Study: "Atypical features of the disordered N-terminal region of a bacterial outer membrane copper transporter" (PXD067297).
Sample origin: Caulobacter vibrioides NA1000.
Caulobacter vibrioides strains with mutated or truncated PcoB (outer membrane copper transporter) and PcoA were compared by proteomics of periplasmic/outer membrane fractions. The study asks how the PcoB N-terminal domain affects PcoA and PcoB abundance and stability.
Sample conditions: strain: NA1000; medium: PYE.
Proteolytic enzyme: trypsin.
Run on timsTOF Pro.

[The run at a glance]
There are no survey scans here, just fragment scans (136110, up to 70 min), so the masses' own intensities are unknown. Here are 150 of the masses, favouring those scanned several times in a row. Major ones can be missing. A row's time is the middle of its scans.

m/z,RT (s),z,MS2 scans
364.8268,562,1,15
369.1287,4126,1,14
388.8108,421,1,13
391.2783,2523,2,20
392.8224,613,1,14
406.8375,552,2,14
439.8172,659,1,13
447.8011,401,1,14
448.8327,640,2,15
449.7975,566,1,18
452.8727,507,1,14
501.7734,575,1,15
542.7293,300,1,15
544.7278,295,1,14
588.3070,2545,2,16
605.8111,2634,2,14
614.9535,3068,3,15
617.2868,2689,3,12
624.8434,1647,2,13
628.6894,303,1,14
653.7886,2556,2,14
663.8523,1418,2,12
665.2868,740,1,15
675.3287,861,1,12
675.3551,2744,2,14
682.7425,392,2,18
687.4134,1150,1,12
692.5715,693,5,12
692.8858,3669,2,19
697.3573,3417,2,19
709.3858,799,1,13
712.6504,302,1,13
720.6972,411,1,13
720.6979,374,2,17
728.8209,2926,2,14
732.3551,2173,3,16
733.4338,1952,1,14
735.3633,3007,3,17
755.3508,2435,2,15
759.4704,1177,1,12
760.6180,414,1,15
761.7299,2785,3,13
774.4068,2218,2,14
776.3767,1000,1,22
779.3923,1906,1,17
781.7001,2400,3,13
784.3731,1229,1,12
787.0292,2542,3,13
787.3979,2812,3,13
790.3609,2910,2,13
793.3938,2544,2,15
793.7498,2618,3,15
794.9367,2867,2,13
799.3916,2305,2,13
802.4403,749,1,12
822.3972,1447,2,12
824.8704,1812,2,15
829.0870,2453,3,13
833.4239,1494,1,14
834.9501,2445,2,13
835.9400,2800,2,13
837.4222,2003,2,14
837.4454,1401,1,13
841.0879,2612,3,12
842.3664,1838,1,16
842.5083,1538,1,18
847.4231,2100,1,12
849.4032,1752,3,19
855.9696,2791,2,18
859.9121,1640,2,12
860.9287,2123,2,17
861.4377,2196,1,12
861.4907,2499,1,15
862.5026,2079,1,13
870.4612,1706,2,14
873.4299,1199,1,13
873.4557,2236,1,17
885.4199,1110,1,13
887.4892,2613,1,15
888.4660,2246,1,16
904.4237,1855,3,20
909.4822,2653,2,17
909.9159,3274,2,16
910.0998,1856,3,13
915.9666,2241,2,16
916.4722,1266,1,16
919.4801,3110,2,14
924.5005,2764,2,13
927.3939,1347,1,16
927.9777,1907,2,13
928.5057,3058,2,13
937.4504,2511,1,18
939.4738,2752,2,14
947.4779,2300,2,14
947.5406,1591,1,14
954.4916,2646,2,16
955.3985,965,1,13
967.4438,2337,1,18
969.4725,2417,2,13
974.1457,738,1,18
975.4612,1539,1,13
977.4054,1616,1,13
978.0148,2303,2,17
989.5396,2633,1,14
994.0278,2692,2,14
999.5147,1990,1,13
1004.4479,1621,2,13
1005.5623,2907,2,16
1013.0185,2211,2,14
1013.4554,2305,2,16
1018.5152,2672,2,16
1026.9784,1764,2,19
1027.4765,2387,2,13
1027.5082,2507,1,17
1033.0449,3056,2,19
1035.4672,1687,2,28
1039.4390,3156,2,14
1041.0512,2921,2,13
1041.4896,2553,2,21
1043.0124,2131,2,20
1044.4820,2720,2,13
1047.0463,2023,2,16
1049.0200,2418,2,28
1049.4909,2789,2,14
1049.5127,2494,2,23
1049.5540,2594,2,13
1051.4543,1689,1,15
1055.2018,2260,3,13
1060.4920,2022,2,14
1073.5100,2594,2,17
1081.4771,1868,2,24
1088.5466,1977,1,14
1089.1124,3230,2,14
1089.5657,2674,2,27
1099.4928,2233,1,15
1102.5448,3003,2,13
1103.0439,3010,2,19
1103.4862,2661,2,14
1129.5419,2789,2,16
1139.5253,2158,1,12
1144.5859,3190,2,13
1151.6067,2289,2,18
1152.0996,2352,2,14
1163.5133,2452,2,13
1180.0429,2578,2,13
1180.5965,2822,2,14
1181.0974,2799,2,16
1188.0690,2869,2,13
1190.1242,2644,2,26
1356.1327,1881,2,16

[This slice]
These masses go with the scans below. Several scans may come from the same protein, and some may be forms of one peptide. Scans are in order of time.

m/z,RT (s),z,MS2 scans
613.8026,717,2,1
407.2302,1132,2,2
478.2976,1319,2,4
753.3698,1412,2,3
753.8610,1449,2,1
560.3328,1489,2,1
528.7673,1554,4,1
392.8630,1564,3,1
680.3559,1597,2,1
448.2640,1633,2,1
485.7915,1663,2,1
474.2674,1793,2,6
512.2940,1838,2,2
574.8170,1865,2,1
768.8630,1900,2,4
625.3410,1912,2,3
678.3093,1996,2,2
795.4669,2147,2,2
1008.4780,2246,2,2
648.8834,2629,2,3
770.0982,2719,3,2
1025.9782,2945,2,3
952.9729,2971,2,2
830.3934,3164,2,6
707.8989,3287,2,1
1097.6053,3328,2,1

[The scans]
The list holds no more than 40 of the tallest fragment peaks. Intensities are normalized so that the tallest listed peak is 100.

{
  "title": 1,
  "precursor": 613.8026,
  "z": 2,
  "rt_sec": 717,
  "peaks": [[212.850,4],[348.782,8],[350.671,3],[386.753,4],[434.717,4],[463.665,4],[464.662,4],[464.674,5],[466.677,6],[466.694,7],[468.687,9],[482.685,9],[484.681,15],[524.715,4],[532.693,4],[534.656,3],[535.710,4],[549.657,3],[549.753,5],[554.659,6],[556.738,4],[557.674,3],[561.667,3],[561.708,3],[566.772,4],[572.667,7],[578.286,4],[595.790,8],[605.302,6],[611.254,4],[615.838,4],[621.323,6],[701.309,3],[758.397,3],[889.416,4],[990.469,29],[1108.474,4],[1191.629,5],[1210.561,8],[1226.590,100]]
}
Peptide call: HVTMHTGTASGK (more likely than not, 70%)
Protein: Acyl-[acyl-carrier-protein]--UDP-N-acetylglucosamine O-acyltransferase (lpxA, B8GWR1), if the peptide is right
Fragment matches:
prec+ 1226.59
y(10)+ 990.47
y(7)+ 621.32
y(9)+ 889.42

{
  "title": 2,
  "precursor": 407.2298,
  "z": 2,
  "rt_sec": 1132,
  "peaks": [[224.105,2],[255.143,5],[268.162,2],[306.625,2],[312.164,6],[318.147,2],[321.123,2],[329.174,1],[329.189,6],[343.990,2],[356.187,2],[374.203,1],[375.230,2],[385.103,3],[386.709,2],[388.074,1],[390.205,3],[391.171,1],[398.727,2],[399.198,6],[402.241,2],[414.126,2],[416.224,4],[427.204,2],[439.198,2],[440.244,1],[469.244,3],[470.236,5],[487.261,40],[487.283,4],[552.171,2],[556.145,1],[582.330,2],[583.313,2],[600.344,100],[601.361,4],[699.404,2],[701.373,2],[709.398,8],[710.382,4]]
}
Peptide call: NVLASGPR (almost certain, 99%)
Protein: N-formimino-L-glutamate deiminase (CCNA_01012, A0A0H3C6Y1)
Fragment matches:
y(6)+ 600.34
y(5)+ 487.26
y(3)-NH3+ 312.16
y(3)+ 329.19
y(4)-NH3+ 399.20
y(2)-NH3+ 255.14
y(5)-NH3+ 470.24
y(4)+ 416.22
y(5)-H2O+ 469.24
y(6)-NH3+ 583.31
y(6)-H2O+ 582.33
y(7)+ 699.40

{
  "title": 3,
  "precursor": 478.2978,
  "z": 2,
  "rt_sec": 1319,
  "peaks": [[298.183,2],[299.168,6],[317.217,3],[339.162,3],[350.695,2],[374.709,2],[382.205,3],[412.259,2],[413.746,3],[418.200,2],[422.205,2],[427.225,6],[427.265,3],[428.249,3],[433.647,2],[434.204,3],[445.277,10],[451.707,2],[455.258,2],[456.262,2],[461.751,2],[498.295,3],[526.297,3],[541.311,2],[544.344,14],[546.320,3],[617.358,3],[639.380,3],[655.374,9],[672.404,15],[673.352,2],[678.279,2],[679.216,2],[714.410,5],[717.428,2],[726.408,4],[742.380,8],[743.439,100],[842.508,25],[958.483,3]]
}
Peptide call: IVAQVQVAK (almost certain, 99%)
Protein: Dual-specificity RNA methyltransferase RlmN (rlmN, B8GXM4)
Fragment matches:
y(7)+ 743.44
y(8)+ 842.51
y(6)+ 672.40
y(5)+ 544.34
y(4)+ 445.28
y(6)-NH3+ 655.37
internal VAQ 299.17
y(7)-NH3+ 726.41
y(3)+ 317.22
b(6)+ 639.38
y(4)-NH3+ 428.25
y(4)-H2O+ 427.27
b(4)+ 412.26
internal QVQV 455.26

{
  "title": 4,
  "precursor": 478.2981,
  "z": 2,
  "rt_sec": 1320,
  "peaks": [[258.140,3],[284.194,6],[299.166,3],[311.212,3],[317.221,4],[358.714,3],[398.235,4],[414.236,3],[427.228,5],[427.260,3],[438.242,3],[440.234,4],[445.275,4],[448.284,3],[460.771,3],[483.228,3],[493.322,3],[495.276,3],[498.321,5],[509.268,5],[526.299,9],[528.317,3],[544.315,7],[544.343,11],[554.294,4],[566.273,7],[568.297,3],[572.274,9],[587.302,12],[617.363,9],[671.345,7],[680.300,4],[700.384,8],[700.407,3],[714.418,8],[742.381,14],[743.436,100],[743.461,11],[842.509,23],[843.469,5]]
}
The same precursor as scan 3 and at about the same time. Shared peaks include that scan's y(3)+, y(4)+, y(5)+, y(7)+ and y(8)+.
Peptide call: IVAQVQVAK (almost certain, 99%)
Protein: Dual-specificity RNA methyltransferase RlmN (rlmN, B8GXM4)
Fragment matches:
y(7)+ 743.44
y(8)+ 842.51
y(5)+ 544.34
b(3)+ 284.19
internal AQVQ 427.23
y(4)+ 445.28
y(3)+ 317.22
internal VAQV 398.24

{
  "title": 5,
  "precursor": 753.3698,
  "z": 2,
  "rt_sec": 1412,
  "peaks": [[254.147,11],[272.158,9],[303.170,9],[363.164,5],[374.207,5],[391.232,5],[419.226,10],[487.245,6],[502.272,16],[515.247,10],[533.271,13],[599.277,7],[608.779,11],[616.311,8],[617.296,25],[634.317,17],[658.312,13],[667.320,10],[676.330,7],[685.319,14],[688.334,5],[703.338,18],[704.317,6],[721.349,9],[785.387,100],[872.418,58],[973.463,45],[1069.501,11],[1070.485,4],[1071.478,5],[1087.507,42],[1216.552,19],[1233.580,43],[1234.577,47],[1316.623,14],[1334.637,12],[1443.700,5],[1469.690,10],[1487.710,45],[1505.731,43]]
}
Peptide call: ATVFNTSPADQAQR (almost certain, 99%)
Protein: 1-(5-phosphoribosyl)-5-[(5-phosphoribosylamino)methylideneamino] imidazole-4-carboxamide isomerase (hisA, Q9A230)
Fragment matches:
y(7)+ 785.39
y(8)+ 872.42
y(11)+ 1234.58
y(9)+ 973.46
prec+ 1505.73
y(10)+ 1087.51
y(5)+ 617.30
y(11)-H2O+ 1216.55
b(7)-H2O+ 703.34
b(6)+ 634.32
y(4)+ 502.27
y(12)-NH3+ 1316.62
b(5)+ 533.27
y(12)-H2O++ 658.31
y(10)-H2O+ 1069.50
y(11)-H2O++ 608.78
b(3)-H2O+ 254.15
y(12)++ 667.32
b(4)+ 419.23
b(7)+ 721.35
b(3)+ 272.16
b(6)-H2O+ 616.31
b(7)-NH3+ 704.32
y(6)+ 688.33
internal FNT 363.16
y(3)+ 374.21
a(4)+ 391.23
y(10)-NH3+ 1070.49

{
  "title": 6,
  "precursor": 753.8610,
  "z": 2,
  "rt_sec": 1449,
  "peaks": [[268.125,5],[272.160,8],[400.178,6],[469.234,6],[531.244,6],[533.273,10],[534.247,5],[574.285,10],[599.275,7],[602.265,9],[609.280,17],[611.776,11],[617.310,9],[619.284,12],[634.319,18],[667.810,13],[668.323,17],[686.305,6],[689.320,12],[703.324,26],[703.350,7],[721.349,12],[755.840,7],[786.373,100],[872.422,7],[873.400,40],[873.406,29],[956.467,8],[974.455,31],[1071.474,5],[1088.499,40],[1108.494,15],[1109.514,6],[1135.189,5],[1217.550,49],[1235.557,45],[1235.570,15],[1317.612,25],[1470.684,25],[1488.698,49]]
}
Peptide call: ATVFNTSPADQAQ(+0.98)R (about even, 45%); alternatively ATVFNTSPADQ(+0.98)AQR (about even, 45%)
Same sequence; the site is what is uncertain.
Protein: 1-(5-phosphoribosyl)-5-[(5-phosphoribosylamino)methylideneamino] imidazole-4-carboxamide isomerase (hisA, Q9A230)
Fragment matches for the first candidate:
y(7)+ 786.37
y(11)-H2O+ 1217.55
y(10)+ 1088.50
y(9)+ 974.46
y(8)+ 873.41
y(12)-NH3+ 1317.61
b(6)+ 634.32
y(11)-H2O++ 609.28
y(11)+ 1235.57
y(12)++ 667.81
b(7)+ 721.35
y(6)+ 689.32
b(5)+ 533.27
b(3)+ 272.16
b(9)-NH3+ 872.42
b(7)-H2O+ 703.35
y(10)-NH3+ 1071.47

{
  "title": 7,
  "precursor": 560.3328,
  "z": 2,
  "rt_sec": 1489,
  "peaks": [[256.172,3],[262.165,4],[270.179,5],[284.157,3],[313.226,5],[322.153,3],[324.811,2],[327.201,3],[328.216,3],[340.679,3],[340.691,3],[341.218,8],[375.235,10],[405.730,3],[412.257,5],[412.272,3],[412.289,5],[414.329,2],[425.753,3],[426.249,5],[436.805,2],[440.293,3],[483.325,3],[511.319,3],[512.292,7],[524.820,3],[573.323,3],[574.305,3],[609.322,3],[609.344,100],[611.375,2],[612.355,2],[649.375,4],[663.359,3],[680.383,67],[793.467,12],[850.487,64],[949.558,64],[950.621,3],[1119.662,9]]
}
Peptide call: AVVGIAPHSLR (almost certain, 99%)
Protein: N-formimino-L-glutamate deiminase (CCNA_01012, A0A0H3C6Y1)
Fragment matches:
y(5)+ 609.34
y(6)+ 680.38
y(9)+ 949.56
y(8)+ 850.49
y(7)+ 793.47
y(3)+ 375.24
prec+ 1119.66
internal VGIA 341.22
y(4)+ 512.29
a(5)+ 412.29
b(3)+ 270.18
y(10)++ 524.82
b(4)+ 327.20
y(8)++ 425.75
y(6)++ 340.69
a(6)+ 483.33
b(5)+ 440.29
b(6)+ 511.32
y(6)-NH3+ 663.36

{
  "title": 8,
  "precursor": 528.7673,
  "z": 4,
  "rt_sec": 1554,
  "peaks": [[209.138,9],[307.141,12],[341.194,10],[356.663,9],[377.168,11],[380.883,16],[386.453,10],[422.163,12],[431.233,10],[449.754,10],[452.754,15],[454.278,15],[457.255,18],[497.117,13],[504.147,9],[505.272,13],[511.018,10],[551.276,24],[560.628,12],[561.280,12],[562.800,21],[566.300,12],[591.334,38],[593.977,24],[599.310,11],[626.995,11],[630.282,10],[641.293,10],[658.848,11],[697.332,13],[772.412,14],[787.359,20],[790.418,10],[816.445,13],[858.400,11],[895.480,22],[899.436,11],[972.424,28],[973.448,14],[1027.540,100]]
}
Peptide call: GC(+57.02)VVHSFANLGGPPQHLGHK (almost certain, 99%)
Protein: Acyl-[acyl-carrier-protein]--UDP-N-acetylglucosamine O-acyltransferase (lpxA, B8GWR1)
Fragment matches:
y(10)+ 1027.54
y(5)+ 591.33
b(9)+ 972.42
b(7)+ 787.36
y(8)++ 457.26
y(11)+++ 380.88
y(4)+ 454.28
b(14)++ 697.33
y(7)+ 816.45
y(16)+++ 566.30
y(17)+++ 599.31
b(8)+ 858.40
y(3)+ 341.19

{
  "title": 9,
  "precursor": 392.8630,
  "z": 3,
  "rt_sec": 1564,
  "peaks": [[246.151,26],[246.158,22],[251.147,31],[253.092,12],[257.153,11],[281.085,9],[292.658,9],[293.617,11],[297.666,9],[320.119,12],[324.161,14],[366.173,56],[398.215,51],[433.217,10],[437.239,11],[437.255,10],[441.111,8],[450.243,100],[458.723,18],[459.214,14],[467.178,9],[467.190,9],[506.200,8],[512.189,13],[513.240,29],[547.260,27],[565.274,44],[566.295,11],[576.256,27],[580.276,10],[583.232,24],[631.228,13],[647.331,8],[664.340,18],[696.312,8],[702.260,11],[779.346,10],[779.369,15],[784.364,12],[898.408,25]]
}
Peptide call: FIHDVDGFAR (almost certain, 99%)
Protein: N-formimino-L-glutamate deiminase (CCNA_01012, A0A0H3C6Y1)
Fragment matches:
y(4)+ 450.24
b(3)+ 398.22
y(5)+ 565.27
b(4)+ 513.24
y(5)-H2O+ 547.26
y(8)-H2O+ 898.41
y(2)+ 246.16
y(6)+ 664.34
y(8)++ 458.72
y(7)+ 779.37
y(6)-NH3++ 324.16
internal HD 253.09
b(7)+ 784.36
y(4)-NH3+ 433.22
internal HDVD 467.19

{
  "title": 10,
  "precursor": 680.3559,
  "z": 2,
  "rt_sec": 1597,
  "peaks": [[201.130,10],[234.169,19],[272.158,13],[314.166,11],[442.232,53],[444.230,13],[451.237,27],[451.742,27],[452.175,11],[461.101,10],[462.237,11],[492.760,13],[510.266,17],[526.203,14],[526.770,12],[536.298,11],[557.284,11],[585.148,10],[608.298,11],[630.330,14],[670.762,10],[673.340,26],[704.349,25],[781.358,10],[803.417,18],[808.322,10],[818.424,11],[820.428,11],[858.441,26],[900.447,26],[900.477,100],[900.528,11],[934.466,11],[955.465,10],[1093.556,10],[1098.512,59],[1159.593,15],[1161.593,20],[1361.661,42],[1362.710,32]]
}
Peptide call: SIASTPVGAC(+57.02)LQR (highly likely, 90%)
Protein: Beta-xylanase (CCNA_03137, A0A0H3CBI1)
Fragment matches:
y(8)+ 900.48
b(5)-H2O+ 442.23
y(6)+ 704.35
y(7)+ 803.42
y(11)+ 1159.59
b(3)+ 272.16
y(9)-NH3++ 492.76
b(6)+ 557.28

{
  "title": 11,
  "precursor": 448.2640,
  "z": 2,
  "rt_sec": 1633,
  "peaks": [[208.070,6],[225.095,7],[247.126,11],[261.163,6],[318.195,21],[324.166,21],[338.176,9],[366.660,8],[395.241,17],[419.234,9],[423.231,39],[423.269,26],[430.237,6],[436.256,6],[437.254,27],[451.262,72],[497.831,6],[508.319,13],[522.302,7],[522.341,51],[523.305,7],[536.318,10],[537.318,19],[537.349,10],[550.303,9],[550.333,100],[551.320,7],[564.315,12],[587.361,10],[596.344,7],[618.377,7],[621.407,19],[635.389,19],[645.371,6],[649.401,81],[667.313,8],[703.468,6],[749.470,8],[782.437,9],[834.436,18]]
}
Peptide call: LLSHVVVE (highly likely, 90%)
Protein: Acyl-[acyl-carrier-protein]--UDP-N-acetylglucosamine O-acyltransferase (lpxA, B8GWR1)
Fragment matches:
b(5)+ 550.33
b(6)+ 649.40
b(4)+ 451.26
a(5)+ 522.34
internal SHVV 423.23
a(4)+ 423.27
internal SHV 324.17
a(6)+ 621.41
y(5)-H2O+ 564.32
y(2)+ 247.13
y(7)+ 782.44

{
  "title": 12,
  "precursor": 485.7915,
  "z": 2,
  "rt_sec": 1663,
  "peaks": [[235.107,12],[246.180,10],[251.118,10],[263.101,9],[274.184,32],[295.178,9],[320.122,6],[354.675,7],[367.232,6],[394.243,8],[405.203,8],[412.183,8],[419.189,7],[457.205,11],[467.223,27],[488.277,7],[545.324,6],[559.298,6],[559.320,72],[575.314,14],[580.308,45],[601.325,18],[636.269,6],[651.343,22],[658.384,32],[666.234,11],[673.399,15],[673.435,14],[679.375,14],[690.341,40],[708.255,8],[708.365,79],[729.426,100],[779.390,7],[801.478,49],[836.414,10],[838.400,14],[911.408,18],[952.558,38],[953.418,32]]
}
Peptide call: QIAVAVDVR (highly likely, 90%)
Protein: 1-(5-phosphoribosyl)-5-[(5-phosphoribosylamino)methylideneamino] imidazole-4-carboxamide isomerase (hisA, Q9A230)
Fragment matches:
y(7)+ 729.43
y(5)+ 559.32
y(6)+ 658.38
y(2)+ 274.18
b(7)-H2O+ 679.38
b(3)-H2O+ 295.18
b(4)-H2O+ 394.24
y(4)+ 488.28

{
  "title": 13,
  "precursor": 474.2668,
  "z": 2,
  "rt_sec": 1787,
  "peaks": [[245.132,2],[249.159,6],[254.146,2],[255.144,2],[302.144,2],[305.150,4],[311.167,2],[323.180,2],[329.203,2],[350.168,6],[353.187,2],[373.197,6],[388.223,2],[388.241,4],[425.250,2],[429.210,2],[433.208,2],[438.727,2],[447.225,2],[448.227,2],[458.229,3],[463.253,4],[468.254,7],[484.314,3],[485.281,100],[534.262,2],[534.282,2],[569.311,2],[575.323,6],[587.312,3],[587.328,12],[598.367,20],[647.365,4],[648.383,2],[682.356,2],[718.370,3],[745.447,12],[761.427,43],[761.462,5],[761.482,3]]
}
Peptide call: SVYIPGVGR (almost certain, 99%)
Protein: Dual-specificity RNA methyltransferase RlmN (rlmN, B8GXM4)
Fragment matches:
y(5)+ 485.28
y(7)+ 761.43
y(6)+ 598.37
y(5)-NH3+ 468.25
b(3)+ 350.17
b(4)+ 463.25
y(4)+ 388.22
internal PGVG 311.17

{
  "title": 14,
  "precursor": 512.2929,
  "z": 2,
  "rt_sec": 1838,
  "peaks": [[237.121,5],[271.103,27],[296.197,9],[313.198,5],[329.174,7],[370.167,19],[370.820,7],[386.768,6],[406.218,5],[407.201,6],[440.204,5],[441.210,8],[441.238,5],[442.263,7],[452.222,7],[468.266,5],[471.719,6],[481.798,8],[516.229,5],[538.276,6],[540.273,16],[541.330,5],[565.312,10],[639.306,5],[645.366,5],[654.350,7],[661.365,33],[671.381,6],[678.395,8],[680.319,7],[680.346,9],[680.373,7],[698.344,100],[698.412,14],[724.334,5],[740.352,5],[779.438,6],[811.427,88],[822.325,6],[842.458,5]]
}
Peptide call: VILGTVAVHD (almost certain, 99%)
Protein: 1-(5-phosphoribosyl)-5-[(5-phosphoribosylamino)methylideneamino] imidazole-4-carboxamide isomerase (hisA, Q9A230)
Fragment matches:
y(7)+ 698.34
y(8)+ 811.43
y(2)+ 271.10
y(3)+ 370.17
y(5)+ 540.27
y(4)+ 441.21
y(8)++ 406.22

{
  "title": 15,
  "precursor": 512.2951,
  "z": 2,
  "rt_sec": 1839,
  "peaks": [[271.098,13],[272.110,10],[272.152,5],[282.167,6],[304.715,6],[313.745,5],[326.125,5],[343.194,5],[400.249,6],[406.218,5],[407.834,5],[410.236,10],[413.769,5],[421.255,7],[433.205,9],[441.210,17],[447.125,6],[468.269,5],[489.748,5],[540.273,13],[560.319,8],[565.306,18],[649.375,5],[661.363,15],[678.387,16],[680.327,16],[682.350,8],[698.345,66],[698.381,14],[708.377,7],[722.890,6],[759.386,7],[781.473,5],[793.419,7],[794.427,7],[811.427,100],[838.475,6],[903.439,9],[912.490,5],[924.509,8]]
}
The same precursor as scan 14 and at about the same time. Shared peaks include scan 14's y(4)+, y(5)+, y(7)+, y(8)+ and y(8)++.
Peptide call: VILGTVAVHD (almost certain, 99%)
Protein: 1-(5-phosphoribosyl)-5-[(5-phosphoribosylamino)methylideneamino] imidazole-4-carboxamide isomerase (hisA, Q9A230)
Fragment matches:
y(8)+ 811.43
y(7)+ 698.35
y(4)+ 441.21
y(7)-H2O+ 680.33
y(5)+ 540.27
y(9)+ 924.51
y(8)-H2O+ 793.42
y(8)++ 406.22

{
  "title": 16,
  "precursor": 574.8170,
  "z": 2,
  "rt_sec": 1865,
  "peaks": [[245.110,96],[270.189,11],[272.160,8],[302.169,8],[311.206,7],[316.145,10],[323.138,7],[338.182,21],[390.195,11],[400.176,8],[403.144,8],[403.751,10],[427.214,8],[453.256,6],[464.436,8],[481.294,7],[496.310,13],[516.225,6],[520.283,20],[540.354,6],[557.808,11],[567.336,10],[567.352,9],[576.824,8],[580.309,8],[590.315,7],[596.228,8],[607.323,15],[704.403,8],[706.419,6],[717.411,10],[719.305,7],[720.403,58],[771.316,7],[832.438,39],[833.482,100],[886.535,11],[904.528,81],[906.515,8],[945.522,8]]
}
Peptide call: SIHPTAIIAPE (almost certain, 99%)
Protein: Acyl-[acyl-carrier-protein]--UDP-N-acetylglucosamine O-acyltransferase (lpxA, B8GWR1)
Fragment matches:
b(8)+ 833.48
y(2)+ 245.11
b(9)+ 904.53
b(7)+ 720.40
b(3)+ 338.18
b(6)+ 607.32
internal PTAII 496.31
y(3)+ 316.15
internal PTAIIA 567.35

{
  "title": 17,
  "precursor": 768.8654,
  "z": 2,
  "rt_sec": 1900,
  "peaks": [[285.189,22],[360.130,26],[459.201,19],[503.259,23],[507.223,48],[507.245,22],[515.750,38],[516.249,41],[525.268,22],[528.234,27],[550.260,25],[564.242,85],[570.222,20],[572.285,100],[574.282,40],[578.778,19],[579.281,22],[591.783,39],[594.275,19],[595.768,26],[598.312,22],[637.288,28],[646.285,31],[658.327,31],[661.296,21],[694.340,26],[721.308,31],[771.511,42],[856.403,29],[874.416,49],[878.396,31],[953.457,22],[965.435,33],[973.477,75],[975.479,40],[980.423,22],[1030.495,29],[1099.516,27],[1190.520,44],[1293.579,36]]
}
Peptide call: AGALC(+57.02)VSSQVGC(+57.02)TLN (highly likely, 85%)
Protein: Dual-specificity RNA methyltransferase RlmN (rlmN, B8GXM4)
Fragment matches:
b(6)+ 572.29
y(5)+ 564.24
b(10)+ 973.48
b(9)+ 874.42
y(4)+ 507.22
b(12)+ 1190.52
y(9)+ 965.44
y(8)+ 878.40
y(6)-NH3+ 646.29
b(11)+ 1030.50
b(9)-H2O+ 856.40

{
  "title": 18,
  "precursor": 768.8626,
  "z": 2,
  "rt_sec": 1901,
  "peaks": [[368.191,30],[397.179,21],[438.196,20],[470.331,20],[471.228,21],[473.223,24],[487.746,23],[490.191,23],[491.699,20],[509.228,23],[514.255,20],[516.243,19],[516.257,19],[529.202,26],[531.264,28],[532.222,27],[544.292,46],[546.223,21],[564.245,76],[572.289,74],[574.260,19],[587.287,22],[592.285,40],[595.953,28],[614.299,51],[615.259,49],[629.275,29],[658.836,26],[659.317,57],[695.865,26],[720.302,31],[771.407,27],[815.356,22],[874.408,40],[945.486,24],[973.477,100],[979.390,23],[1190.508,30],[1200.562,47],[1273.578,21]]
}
Same precursor as scan 17 and at about the same time. The peaks in common include scan 17's b(6)+, b(9)+, b(10)+ and y(5)+.
Peptide call: AGALC(+57.02)VSSQVGC(+57.02)TLN (highly likely, 85%)
Protein: Dual-specificity RNA methyltransferase RlmN (rlmN, B8GXM4)
Fragment matches:
b(10)+ 973.48
y(5)+ 564.25
b(6)+ 572.29
b(7)+ 659.32
a(6)+ 544.29
b(9)+ 874.41
b(5)+ 473.22
a(10)+ 945.49
y(4)-NH3+ 490.19
b(13)-H2O+ 1273.58

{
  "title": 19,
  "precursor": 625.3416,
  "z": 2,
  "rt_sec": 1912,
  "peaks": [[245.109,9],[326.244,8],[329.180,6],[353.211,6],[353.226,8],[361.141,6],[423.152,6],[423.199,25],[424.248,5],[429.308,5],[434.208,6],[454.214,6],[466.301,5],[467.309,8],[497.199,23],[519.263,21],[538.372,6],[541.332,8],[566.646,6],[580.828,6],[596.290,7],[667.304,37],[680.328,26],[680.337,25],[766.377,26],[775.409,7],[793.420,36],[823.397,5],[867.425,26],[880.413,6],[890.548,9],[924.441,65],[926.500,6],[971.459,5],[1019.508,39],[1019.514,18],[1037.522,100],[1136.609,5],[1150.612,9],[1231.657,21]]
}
Compared with scan 15, the neutral mass is about 226.09 Da heavier. Moved by the same mass, divided by the ion's charge: that scan's y(4)+ to 667.30 (y(6)+ here), y(5)+ to 766.38 (y(7)+ here), y(7)+ to 924.44 (y(9)+ here), y(8)+ to 1037.52 (y(10)+ here), y(8)++ to 519.26 (y(10)++ here).
Peptide call: VILGTVAVHDPE (almost certain, 99%)
Protein: 1-(5-phosphoribosyl)-5-[(5-phosphoribosylamino)methylideneamino] imidazole-4-carboxamide isomerase (hisA, Q9A230)
Fragment matches:
y(10)+ 1037.52
y(9)+ 924.44
y(6)+ 667.30
y(7)+ 766.38
y(8)+ 867.43
internal AVHD 423.20
y(4)+ 497.20
y(10)++ 519.26
y(10)-H2O+ 1019.51
y(11)+ 1150.61
y(2)+ 245.11
b(9)+ 890.55
b(3)+ 326.24
internal GTVA 329.18
y(8)++ 434.21
b(5)-H2O+ 466.30

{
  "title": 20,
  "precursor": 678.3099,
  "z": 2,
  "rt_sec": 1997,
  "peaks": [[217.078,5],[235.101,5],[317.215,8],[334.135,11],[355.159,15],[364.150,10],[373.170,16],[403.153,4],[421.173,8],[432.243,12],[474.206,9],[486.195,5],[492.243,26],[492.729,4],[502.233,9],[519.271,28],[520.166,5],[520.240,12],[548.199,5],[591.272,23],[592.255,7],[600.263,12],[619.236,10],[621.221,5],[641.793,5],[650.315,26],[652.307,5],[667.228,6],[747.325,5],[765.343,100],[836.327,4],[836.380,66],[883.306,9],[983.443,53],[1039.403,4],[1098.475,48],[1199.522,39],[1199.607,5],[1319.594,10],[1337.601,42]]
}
Peptide call: GVTDFADMSDVAK (almost certain, 99%)
Protein: Dual-specificity RNA methyltransferase RlmN (rlmN, B8GXM4)
Fragment matches:
y(7)+ 765.34
y(8)+ 836.38
y(9)+ 983.44
y(10)+ 1098.48
y(11)+ 1199.52
y(5)+ 519.27
y(6)+ 650.32
a(5)+ 492.24
b(6)+ 591.27
b(4)+ 373.17
b(4)-H2O+ 355.16
y(4)+ 432.24
y(11)++ 600.26
b(5)+ 520.24
internal TDF 364.15
b(5)-H2O+ 502.23
y(3)+ 317.22
y(7)-H2O+ 747.33
b(10)+ 1039.40

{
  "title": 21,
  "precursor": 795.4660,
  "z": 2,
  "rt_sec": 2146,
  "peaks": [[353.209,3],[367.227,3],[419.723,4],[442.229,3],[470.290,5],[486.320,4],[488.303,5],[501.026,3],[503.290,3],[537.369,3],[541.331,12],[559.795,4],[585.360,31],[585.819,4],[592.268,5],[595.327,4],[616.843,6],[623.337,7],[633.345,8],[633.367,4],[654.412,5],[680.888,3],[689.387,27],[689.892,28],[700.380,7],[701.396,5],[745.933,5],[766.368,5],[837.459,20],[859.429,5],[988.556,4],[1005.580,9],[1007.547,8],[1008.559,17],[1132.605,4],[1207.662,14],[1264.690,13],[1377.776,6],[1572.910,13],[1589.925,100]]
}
Compared with scan 19, the neutral mass is about 340.25 Da heavier. Shifted by that mass: that scan's y(2)+ to 585.36 (y(5)+ here), y(4)+ to 837.46 (y(7)+ here), y(6)+ to 1007.55 (y(9)+ here), y(8)+ to 1207.66 (y(11)+ here), y(9)+ to 1264.69 (y(12)+ here).
Peptide call: VILGTVAVHDPELVK (almost certain, 99%)
Protein: 1-(5-phosphoribosyl)-5-[(5-phosphoribosylamino)methylideneamino] imidazole-4-carboxamide isomerase (hisA, Q9A230)
Fragment matches:
prec+ 1589.93
y(5)+ 585.36
y(13)++ M+1 689.89
y(13)++ 689.39
y(7)+ 837.46
y(11)+ 1207.66
y(12)+ 1264.69
b(10)+ 1005.58
y(9)+ 1007.55
y(6)+ 700.38
y(13)+ 1377.78
y(4)+ 488.30
b(7)+ 654.41
y(14)++ 745.93
y(4)-H2O+ 470.29
y(11)-H2O++ 595.33
y(13)-NH3++ 680.89
b(10)++ 503.29

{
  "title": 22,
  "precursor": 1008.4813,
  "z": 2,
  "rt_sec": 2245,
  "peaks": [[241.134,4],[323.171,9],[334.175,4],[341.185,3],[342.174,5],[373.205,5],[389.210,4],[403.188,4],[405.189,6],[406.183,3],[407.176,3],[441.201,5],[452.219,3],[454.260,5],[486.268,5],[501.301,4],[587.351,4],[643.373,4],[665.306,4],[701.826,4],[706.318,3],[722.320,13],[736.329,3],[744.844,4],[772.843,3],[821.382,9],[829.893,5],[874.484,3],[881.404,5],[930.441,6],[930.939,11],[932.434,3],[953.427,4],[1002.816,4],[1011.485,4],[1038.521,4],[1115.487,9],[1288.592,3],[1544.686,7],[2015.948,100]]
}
Peptide call: GVTTIGSDGLYMVGSHVAHD (highly likely, 90%)
Protein: Acyl-[acyl-carrier-protein]--UDP-N-acetylglucosamine O-acyltransferase (lpxA, B8GWR1)
Fragment matches:
prec+ 2015.95
y(7)+ 722.32
y(18)++ M+1 930.94
y(8)+ 821.38
y(10)+ 1115.49
y(15)+ 1544.69
y(18)++ 930.44
internal TTIG 373.21
b(5)-H2O+ 454.26
y(4)+ 441.20
internal GLY 334.18
y(6)+ 665.31
b(4)-H2O+ 341.19
y(15)++ 772.84

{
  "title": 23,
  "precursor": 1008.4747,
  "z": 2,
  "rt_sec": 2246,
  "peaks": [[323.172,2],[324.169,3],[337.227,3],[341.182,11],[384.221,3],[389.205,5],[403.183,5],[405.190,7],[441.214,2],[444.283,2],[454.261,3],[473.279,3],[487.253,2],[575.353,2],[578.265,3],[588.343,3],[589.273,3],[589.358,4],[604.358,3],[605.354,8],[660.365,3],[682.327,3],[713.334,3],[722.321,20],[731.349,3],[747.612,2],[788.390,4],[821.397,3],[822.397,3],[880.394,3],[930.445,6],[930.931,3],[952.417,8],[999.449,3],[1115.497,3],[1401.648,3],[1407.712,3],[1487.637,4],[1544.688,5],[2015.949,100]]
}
Same precursor as scan 22 and at about the same time. The peaks in common include scan 22's y(7)+, y(8)+, y(10)+, y(15)+ and y(18)++.
Peptide call: GVTTIGSDGLYMVGSHVAHD (almost certain, 99%)
Protein: Acyl-[acyl-carrier-protein]--UDP-N-acetylglucosamine O-acyltransferase (lpxA, B8GWR1)
Fragment matches:
prec+ 2015.95
y(7)+ 722.32
b(4)-H2O+ 341.18
y(9)+ 952.42
y(18)++ 930.45
y(15)+ 1544.69
y(14)+ 1487.64
b(9)+ 788.39
y(10)+ 1115.50
y(5)+ 578.27
internal SHV 324.17
b(5)-H2O+ 454.26
b(8)-H2O+ 713.33
b(8)+ 731.35
y(8)+ 821.40
y(4)+ 441.21

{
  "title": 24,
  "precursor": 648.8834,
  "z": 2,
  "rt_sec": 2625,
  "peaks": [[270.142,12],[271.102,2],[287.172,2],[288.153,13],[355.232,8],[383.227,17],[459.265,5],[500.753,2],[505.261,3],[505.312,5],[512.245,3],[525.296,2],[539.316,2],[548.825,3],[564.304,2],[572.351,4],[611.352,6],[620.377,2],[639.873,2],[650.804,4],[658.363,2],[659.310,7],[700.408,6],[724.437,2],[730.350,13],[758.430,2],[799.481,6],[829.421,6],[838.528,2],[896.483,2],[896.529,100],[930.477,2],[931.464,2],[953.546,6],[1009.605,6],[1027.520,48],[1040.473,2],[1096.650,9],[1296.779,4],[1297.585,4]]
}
Peptide call: SISIPVQLGGGIR (almost certain, 99%)
Protein: 1-(5-phosphoribosyl)-5-[(5-phosphoribosylamino)methylideneamino] imidazole-4-carboxamide isomerase (hisA, Q9A230)
Fragment matches:
y(9)+ 896.53
b(4)-H2O+ 383.23
b(3)+ 288.15
b(3)-H2O+ 270.14
y(11)+ 1096.65
y(7)+ 700.41
y(10)+ 1009.61
y(8)+ 799.48
y(5)+ 459.27
y(10)++ 505.31
y(6)+ 572.35
y(11)++ 548.83
prec-H2O++ 639.87

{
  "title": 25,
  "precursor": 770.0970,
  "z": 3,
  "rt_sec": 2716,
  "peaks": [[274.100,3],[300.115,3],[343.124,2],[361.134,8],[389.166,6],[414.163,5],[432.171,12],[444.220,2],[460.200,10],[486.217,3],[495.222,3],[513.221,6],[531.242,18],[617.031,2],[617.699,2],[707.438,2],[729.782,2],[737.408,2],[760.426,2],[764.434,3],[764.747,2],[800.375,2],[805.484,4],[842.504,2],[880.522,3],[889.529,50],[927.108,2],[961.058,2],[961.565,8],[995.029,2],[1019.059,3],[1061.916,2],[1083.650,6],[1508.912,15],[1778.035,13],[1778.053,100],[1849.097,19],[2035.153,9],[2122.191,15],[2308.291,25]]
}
Peptide call: VSSDAAPATPVTKPLINLSGLTR (highly likely, 90%)
Protein: Dual-specificity RNA methyltransferase RlmN (rlmN, B8GXM4)
Fragment matches:
y(17)+ 1778.05
y(17)++ 889.53
prec+ 2308.29
y(18)+ 1849.10
b(6)+ 531.24
y(14)+ 1508.91
y(21)+ 2122.19
b(5)+ 460.20
y(20)+ 2035.15
internal SSDA 361.13
y(10)+ 1083.65
b(4)+ 389.17
y(15)++ 805.48
internal SDA 274.10
y(17)-H2O++ 880.52
b(9)+ 800.38
y(7)+ 760.43

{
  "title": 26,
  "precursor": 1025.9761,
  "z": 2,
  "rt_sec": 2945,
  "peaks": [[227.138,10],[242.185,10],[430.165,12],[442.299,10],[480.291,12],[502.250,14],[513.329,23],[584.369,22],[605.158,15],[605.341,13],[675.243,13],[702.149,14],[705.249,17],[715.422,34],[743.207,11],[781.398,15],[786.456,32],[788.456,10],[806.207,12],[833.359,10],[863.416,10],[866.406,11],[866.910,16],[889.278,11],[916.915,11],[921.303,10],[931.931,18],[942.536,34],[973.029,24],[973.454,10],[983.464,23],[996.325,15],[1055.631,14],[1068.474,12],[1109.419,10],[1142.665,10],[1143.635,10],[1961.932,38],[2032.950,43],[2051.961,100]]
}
Peptide call: KLSLAAMAGVLSDDDEDETA (almost certain, 99%)
Protein: Dual-specificity RNA methyltransferase RlmN (rlmN, B8GXM4)
Fragment matches:
b(19)+ 1961.93
b(10)+ 942.54
b(7)+ 715.42
b(8)+ 786.46
b(5)+ 513.33
b(6)+ 584.37
b(17)++ M+1 866.91
y(9)+ 996.33
b(11)+ 1055.63
b(17)++ 866.41
y(10)+ 1109.42
b(4)+ 442.30
b(12)+ 1142.67
b(2)+ 242.19

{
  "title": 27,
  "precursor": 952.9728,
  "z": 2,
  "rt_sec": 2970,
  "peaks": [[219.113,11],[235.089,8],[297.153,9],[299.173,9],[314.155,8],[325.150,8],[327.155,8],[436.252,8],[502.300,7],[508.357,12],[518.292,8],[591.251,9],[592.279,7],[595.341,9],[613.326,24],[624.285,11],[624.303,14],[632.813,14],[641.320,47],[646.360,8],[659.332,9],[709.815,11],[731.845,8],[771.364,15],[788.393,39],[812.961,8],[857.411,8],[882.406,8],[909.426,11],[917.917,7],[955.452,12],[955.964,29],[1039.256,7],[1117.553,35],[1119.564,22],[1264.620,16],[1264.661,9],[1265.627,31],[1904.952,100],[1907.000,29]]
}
Peptide call: ANLGDGIFPTPDYLAAGGR (about even, 60%)
Protein: N-formimino-L-glutamate deiminase (CCNA_01012, A0A0H3C6Y1), if the peptide is right
Fragment matches:
b(7)+ 641.32
b(8)+ 788.39
y(11)+ 1117.55
a(7)+ 613.33
y(12)+ 1264.62
b(8)-NH3+ 771.36
y(12)++ 632.81
y(12)-NH3++ 624.30

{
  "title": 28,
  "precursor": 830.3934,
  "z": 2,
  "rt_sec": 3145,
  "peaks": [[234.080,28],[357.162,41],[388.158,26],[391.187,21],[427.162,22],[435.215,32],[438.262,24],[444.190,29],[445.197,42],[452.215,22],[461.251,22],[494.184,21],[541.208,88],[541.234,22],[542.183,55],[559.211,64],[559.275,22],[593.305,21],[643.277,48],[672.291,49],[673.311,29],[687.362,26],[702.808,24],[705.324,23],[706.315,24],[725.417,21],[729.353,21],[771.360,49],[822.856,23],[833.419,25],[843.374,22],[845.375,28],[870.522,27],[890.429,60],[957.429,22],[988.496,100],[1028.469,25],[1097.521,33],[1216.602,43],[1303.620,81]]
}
Peptide call: LDPDMAQAIAAMGQVE (about even, 60%)
Protein: N-formimino-L-glutamate deiminase (CCNA_01012, A0A0H3C6Y1), if the peptide is right
Fragment matches:
b(6)+ 643.28
b(11)+ 1097.52
y(7)+ 705.32

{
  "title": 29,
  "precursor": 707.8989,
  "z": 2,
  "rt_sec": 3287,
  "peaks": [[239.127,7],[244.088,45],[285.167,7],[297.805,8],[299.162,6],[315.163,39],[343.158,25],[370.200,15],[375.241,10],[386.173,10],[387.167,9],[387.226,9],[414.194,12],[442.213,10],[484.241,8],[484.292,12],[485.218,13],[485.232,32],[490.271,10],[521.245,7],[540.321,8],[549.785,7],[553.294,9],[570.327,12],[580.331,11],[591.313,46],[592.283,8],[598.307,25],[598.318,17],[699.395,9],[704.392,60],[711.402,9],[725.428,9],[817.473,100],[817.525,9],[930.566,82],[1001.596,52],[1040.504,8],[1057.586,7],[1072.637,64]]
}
Peptide call: DAGVAALIITDISR (almost certain, 99%)
Protein: 1-(5-phosphoribosyl)-5-[(5-phosphoribosylamino)methylideneamino] imidazole-4-carboxamide isomerase (hisA, Q9A230)
Fragment matches:
y(7)+ 817.47
y(8)+ 930.57
y(10)+ 1072.64
y(6)+ 704.39
y(9)+ 1001.60
y(5)+ 591.31
b(3)+ 244.09
a(4)+ 315.16
b(6)+ 485.23
b(4)+ 343.16
b(7)+ 598.32
b(5)+ 414.19
a(7)+ 570.33
y(3)+ 375.24
y(4)+ 490.27
b(8)+ 711.40
prec-NH3++ 699.40

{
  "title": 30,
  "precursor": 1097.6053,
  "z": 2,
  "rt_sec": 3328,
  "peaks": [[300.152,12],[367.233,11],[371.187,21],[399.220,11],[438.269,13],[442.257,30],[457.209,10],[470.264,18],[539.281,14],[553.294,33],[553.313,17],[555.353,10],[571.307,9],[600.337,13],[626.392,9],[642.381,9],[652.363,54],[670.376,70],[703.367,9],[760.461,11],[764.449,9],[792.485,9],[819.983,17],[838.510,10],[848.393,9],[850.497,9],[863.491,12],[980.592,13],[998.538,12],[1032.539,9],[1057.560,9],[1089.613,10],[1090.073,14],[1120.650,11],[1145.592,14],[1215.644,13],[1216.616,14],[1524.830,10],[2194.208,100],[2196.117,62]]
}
Peptide call: LADAVSIPVIASGGVAAVADIER (highly likely, 90%)
Protein: 1-(5-phosphoribosyl)-5-[(5-phosphoribosylamino)methylideneamino] imidazole-4-carboxamide isomerase (hisA, Q9A230)
Fragment matches:
prec+ 2194.21
b(7)+ 670.38
b(7)-H2O+ 652.36
b(4)+ 371.19
b(5)+ 470.26
b(6)-H2O+ 539.28
y(13)+ 1215.64
b(3)+ 300.15
internal VADI 399.22
y(16)+ 1524.83
a(7)+ 642.38
y(11)+ 1057.56
y(22)-NH3++ 1032.54

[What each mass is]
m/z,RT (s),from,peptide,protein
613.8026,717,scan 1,HVTMHTGTASGK (uncertain),"lpxA, if the peptide is right"
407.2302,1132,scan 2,NVLASGPR,N-formimino-L-glutamate deiminase (A0A0H3C6Y1)
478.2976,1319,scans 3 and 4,IVAQVQVAK,rlmN
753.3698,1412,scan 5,ATVFNTSPADQAQR,hisA
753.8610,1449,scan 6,ATVFNTSPADQAQ(+0.98)R (site uncertain),hisA
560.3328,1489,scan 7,AVVGIAPHSLR,N-formimino-L-glutamate deiminase (A0A0H3C6Y1)
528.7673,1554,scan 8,GC(+57.02)VVHSFANLGGPPQHLGHK,lpxA
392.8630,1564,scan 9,FIHDVDGFAR,N-formimino-L-glutamate deiminase (A0A0H3C6Y1)
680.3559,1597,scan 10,SIASTPVGAC(+57.02)LQR,Beta-xylanase (A0A0H3CBI1)
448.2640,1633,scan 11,LLSHVVVE,lpxA
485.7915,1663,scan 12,QIAVAVDVR,hisA
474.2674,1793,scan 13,SVYIPGVGR,rlmN
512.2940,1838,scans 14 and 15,VILGTVAVHD,hisA
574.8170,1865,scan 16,SIHPTAIIAPE,lpxA
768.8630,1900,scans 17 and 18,AGALC(+57.02)VSSQVGC(+57.02)TLN,rlmN
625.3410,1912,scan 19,VILGTVAVHDPE,hisA
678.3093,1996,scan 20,GVTDFADMSDVAK,rlmN
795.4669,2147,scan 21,VILGTVAVHDPELVK,hisA
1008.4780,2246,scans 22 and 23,GVTTIGSDGLYMVGSHVAHD,lpxA
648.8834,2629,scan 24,SISIPVQLGGGIR,hisA
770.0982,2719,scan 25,VSSDAAPATPVTKPLINLSGLTR,rlmN
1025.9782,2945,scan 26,KLSLAAMAGVLSDDDEDETA,rlmN
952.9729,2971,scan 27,ANLGDGIFPTPDYLAAGGR (uncertain),"N-formimino-L-glutamate deiminase (A0A0H3C6Y1), if the peptide is right"
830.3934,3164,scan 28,LDPDMAQAIAAMGQVE (uncertain),"N-formimino-L-glutamate deiminase (A0A0H3C6Y1), if the peptide is right"
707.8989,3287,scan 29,DAGVAALIITDISR,hisA
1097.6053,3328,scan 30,LADAVSIPVIASGGVAAVADIER,hisA

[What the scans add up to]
- Scans 2, 7 and 9: 3 peptides of N-formimino-L-glutamate deiminase (CCNA_01012, A0A0H3C6Y1). These scans cover residues 184-193, 208-218 and 354-361 of its 459 residues. Scans 27 and 28 may belong here too.
- Scans 3, 4, 13, 17, 18, 20, 25 and 26: 6 peptides of Dual-specificity RNA methyltransferase RlmN (rlmN, B8GXM4). These scans cover residues 10-32, 65-77, 119-142, 162-170 and 385-404 of its 404 residues.
- Scans 5, 6, 12, 14, 15, 19, 21, 24, 29 and 30: 8 peptides of 1-(5-phosphoribosyl)-5-[(5-phosphoribosylamino)methylideneamino] imidazole-4-carboxamide isomerase (hisA, Q9A230). These scans cover residues 25-38, 72-84, 100-114, 123-131, 157-170 and 185-207 of its 241 residues.
- Scans 8, 11, 16, 22 and 23: 4 peptides of Acyl-[acyl-carrier-protein]--UDP-N-acetylglucosamine O-acyltransferase (lpxA, B8GWR1). These scans cover residues 2-12, 39-46, 54-73 and 102-121 of its 263 residues. Scan 1 may belong here too.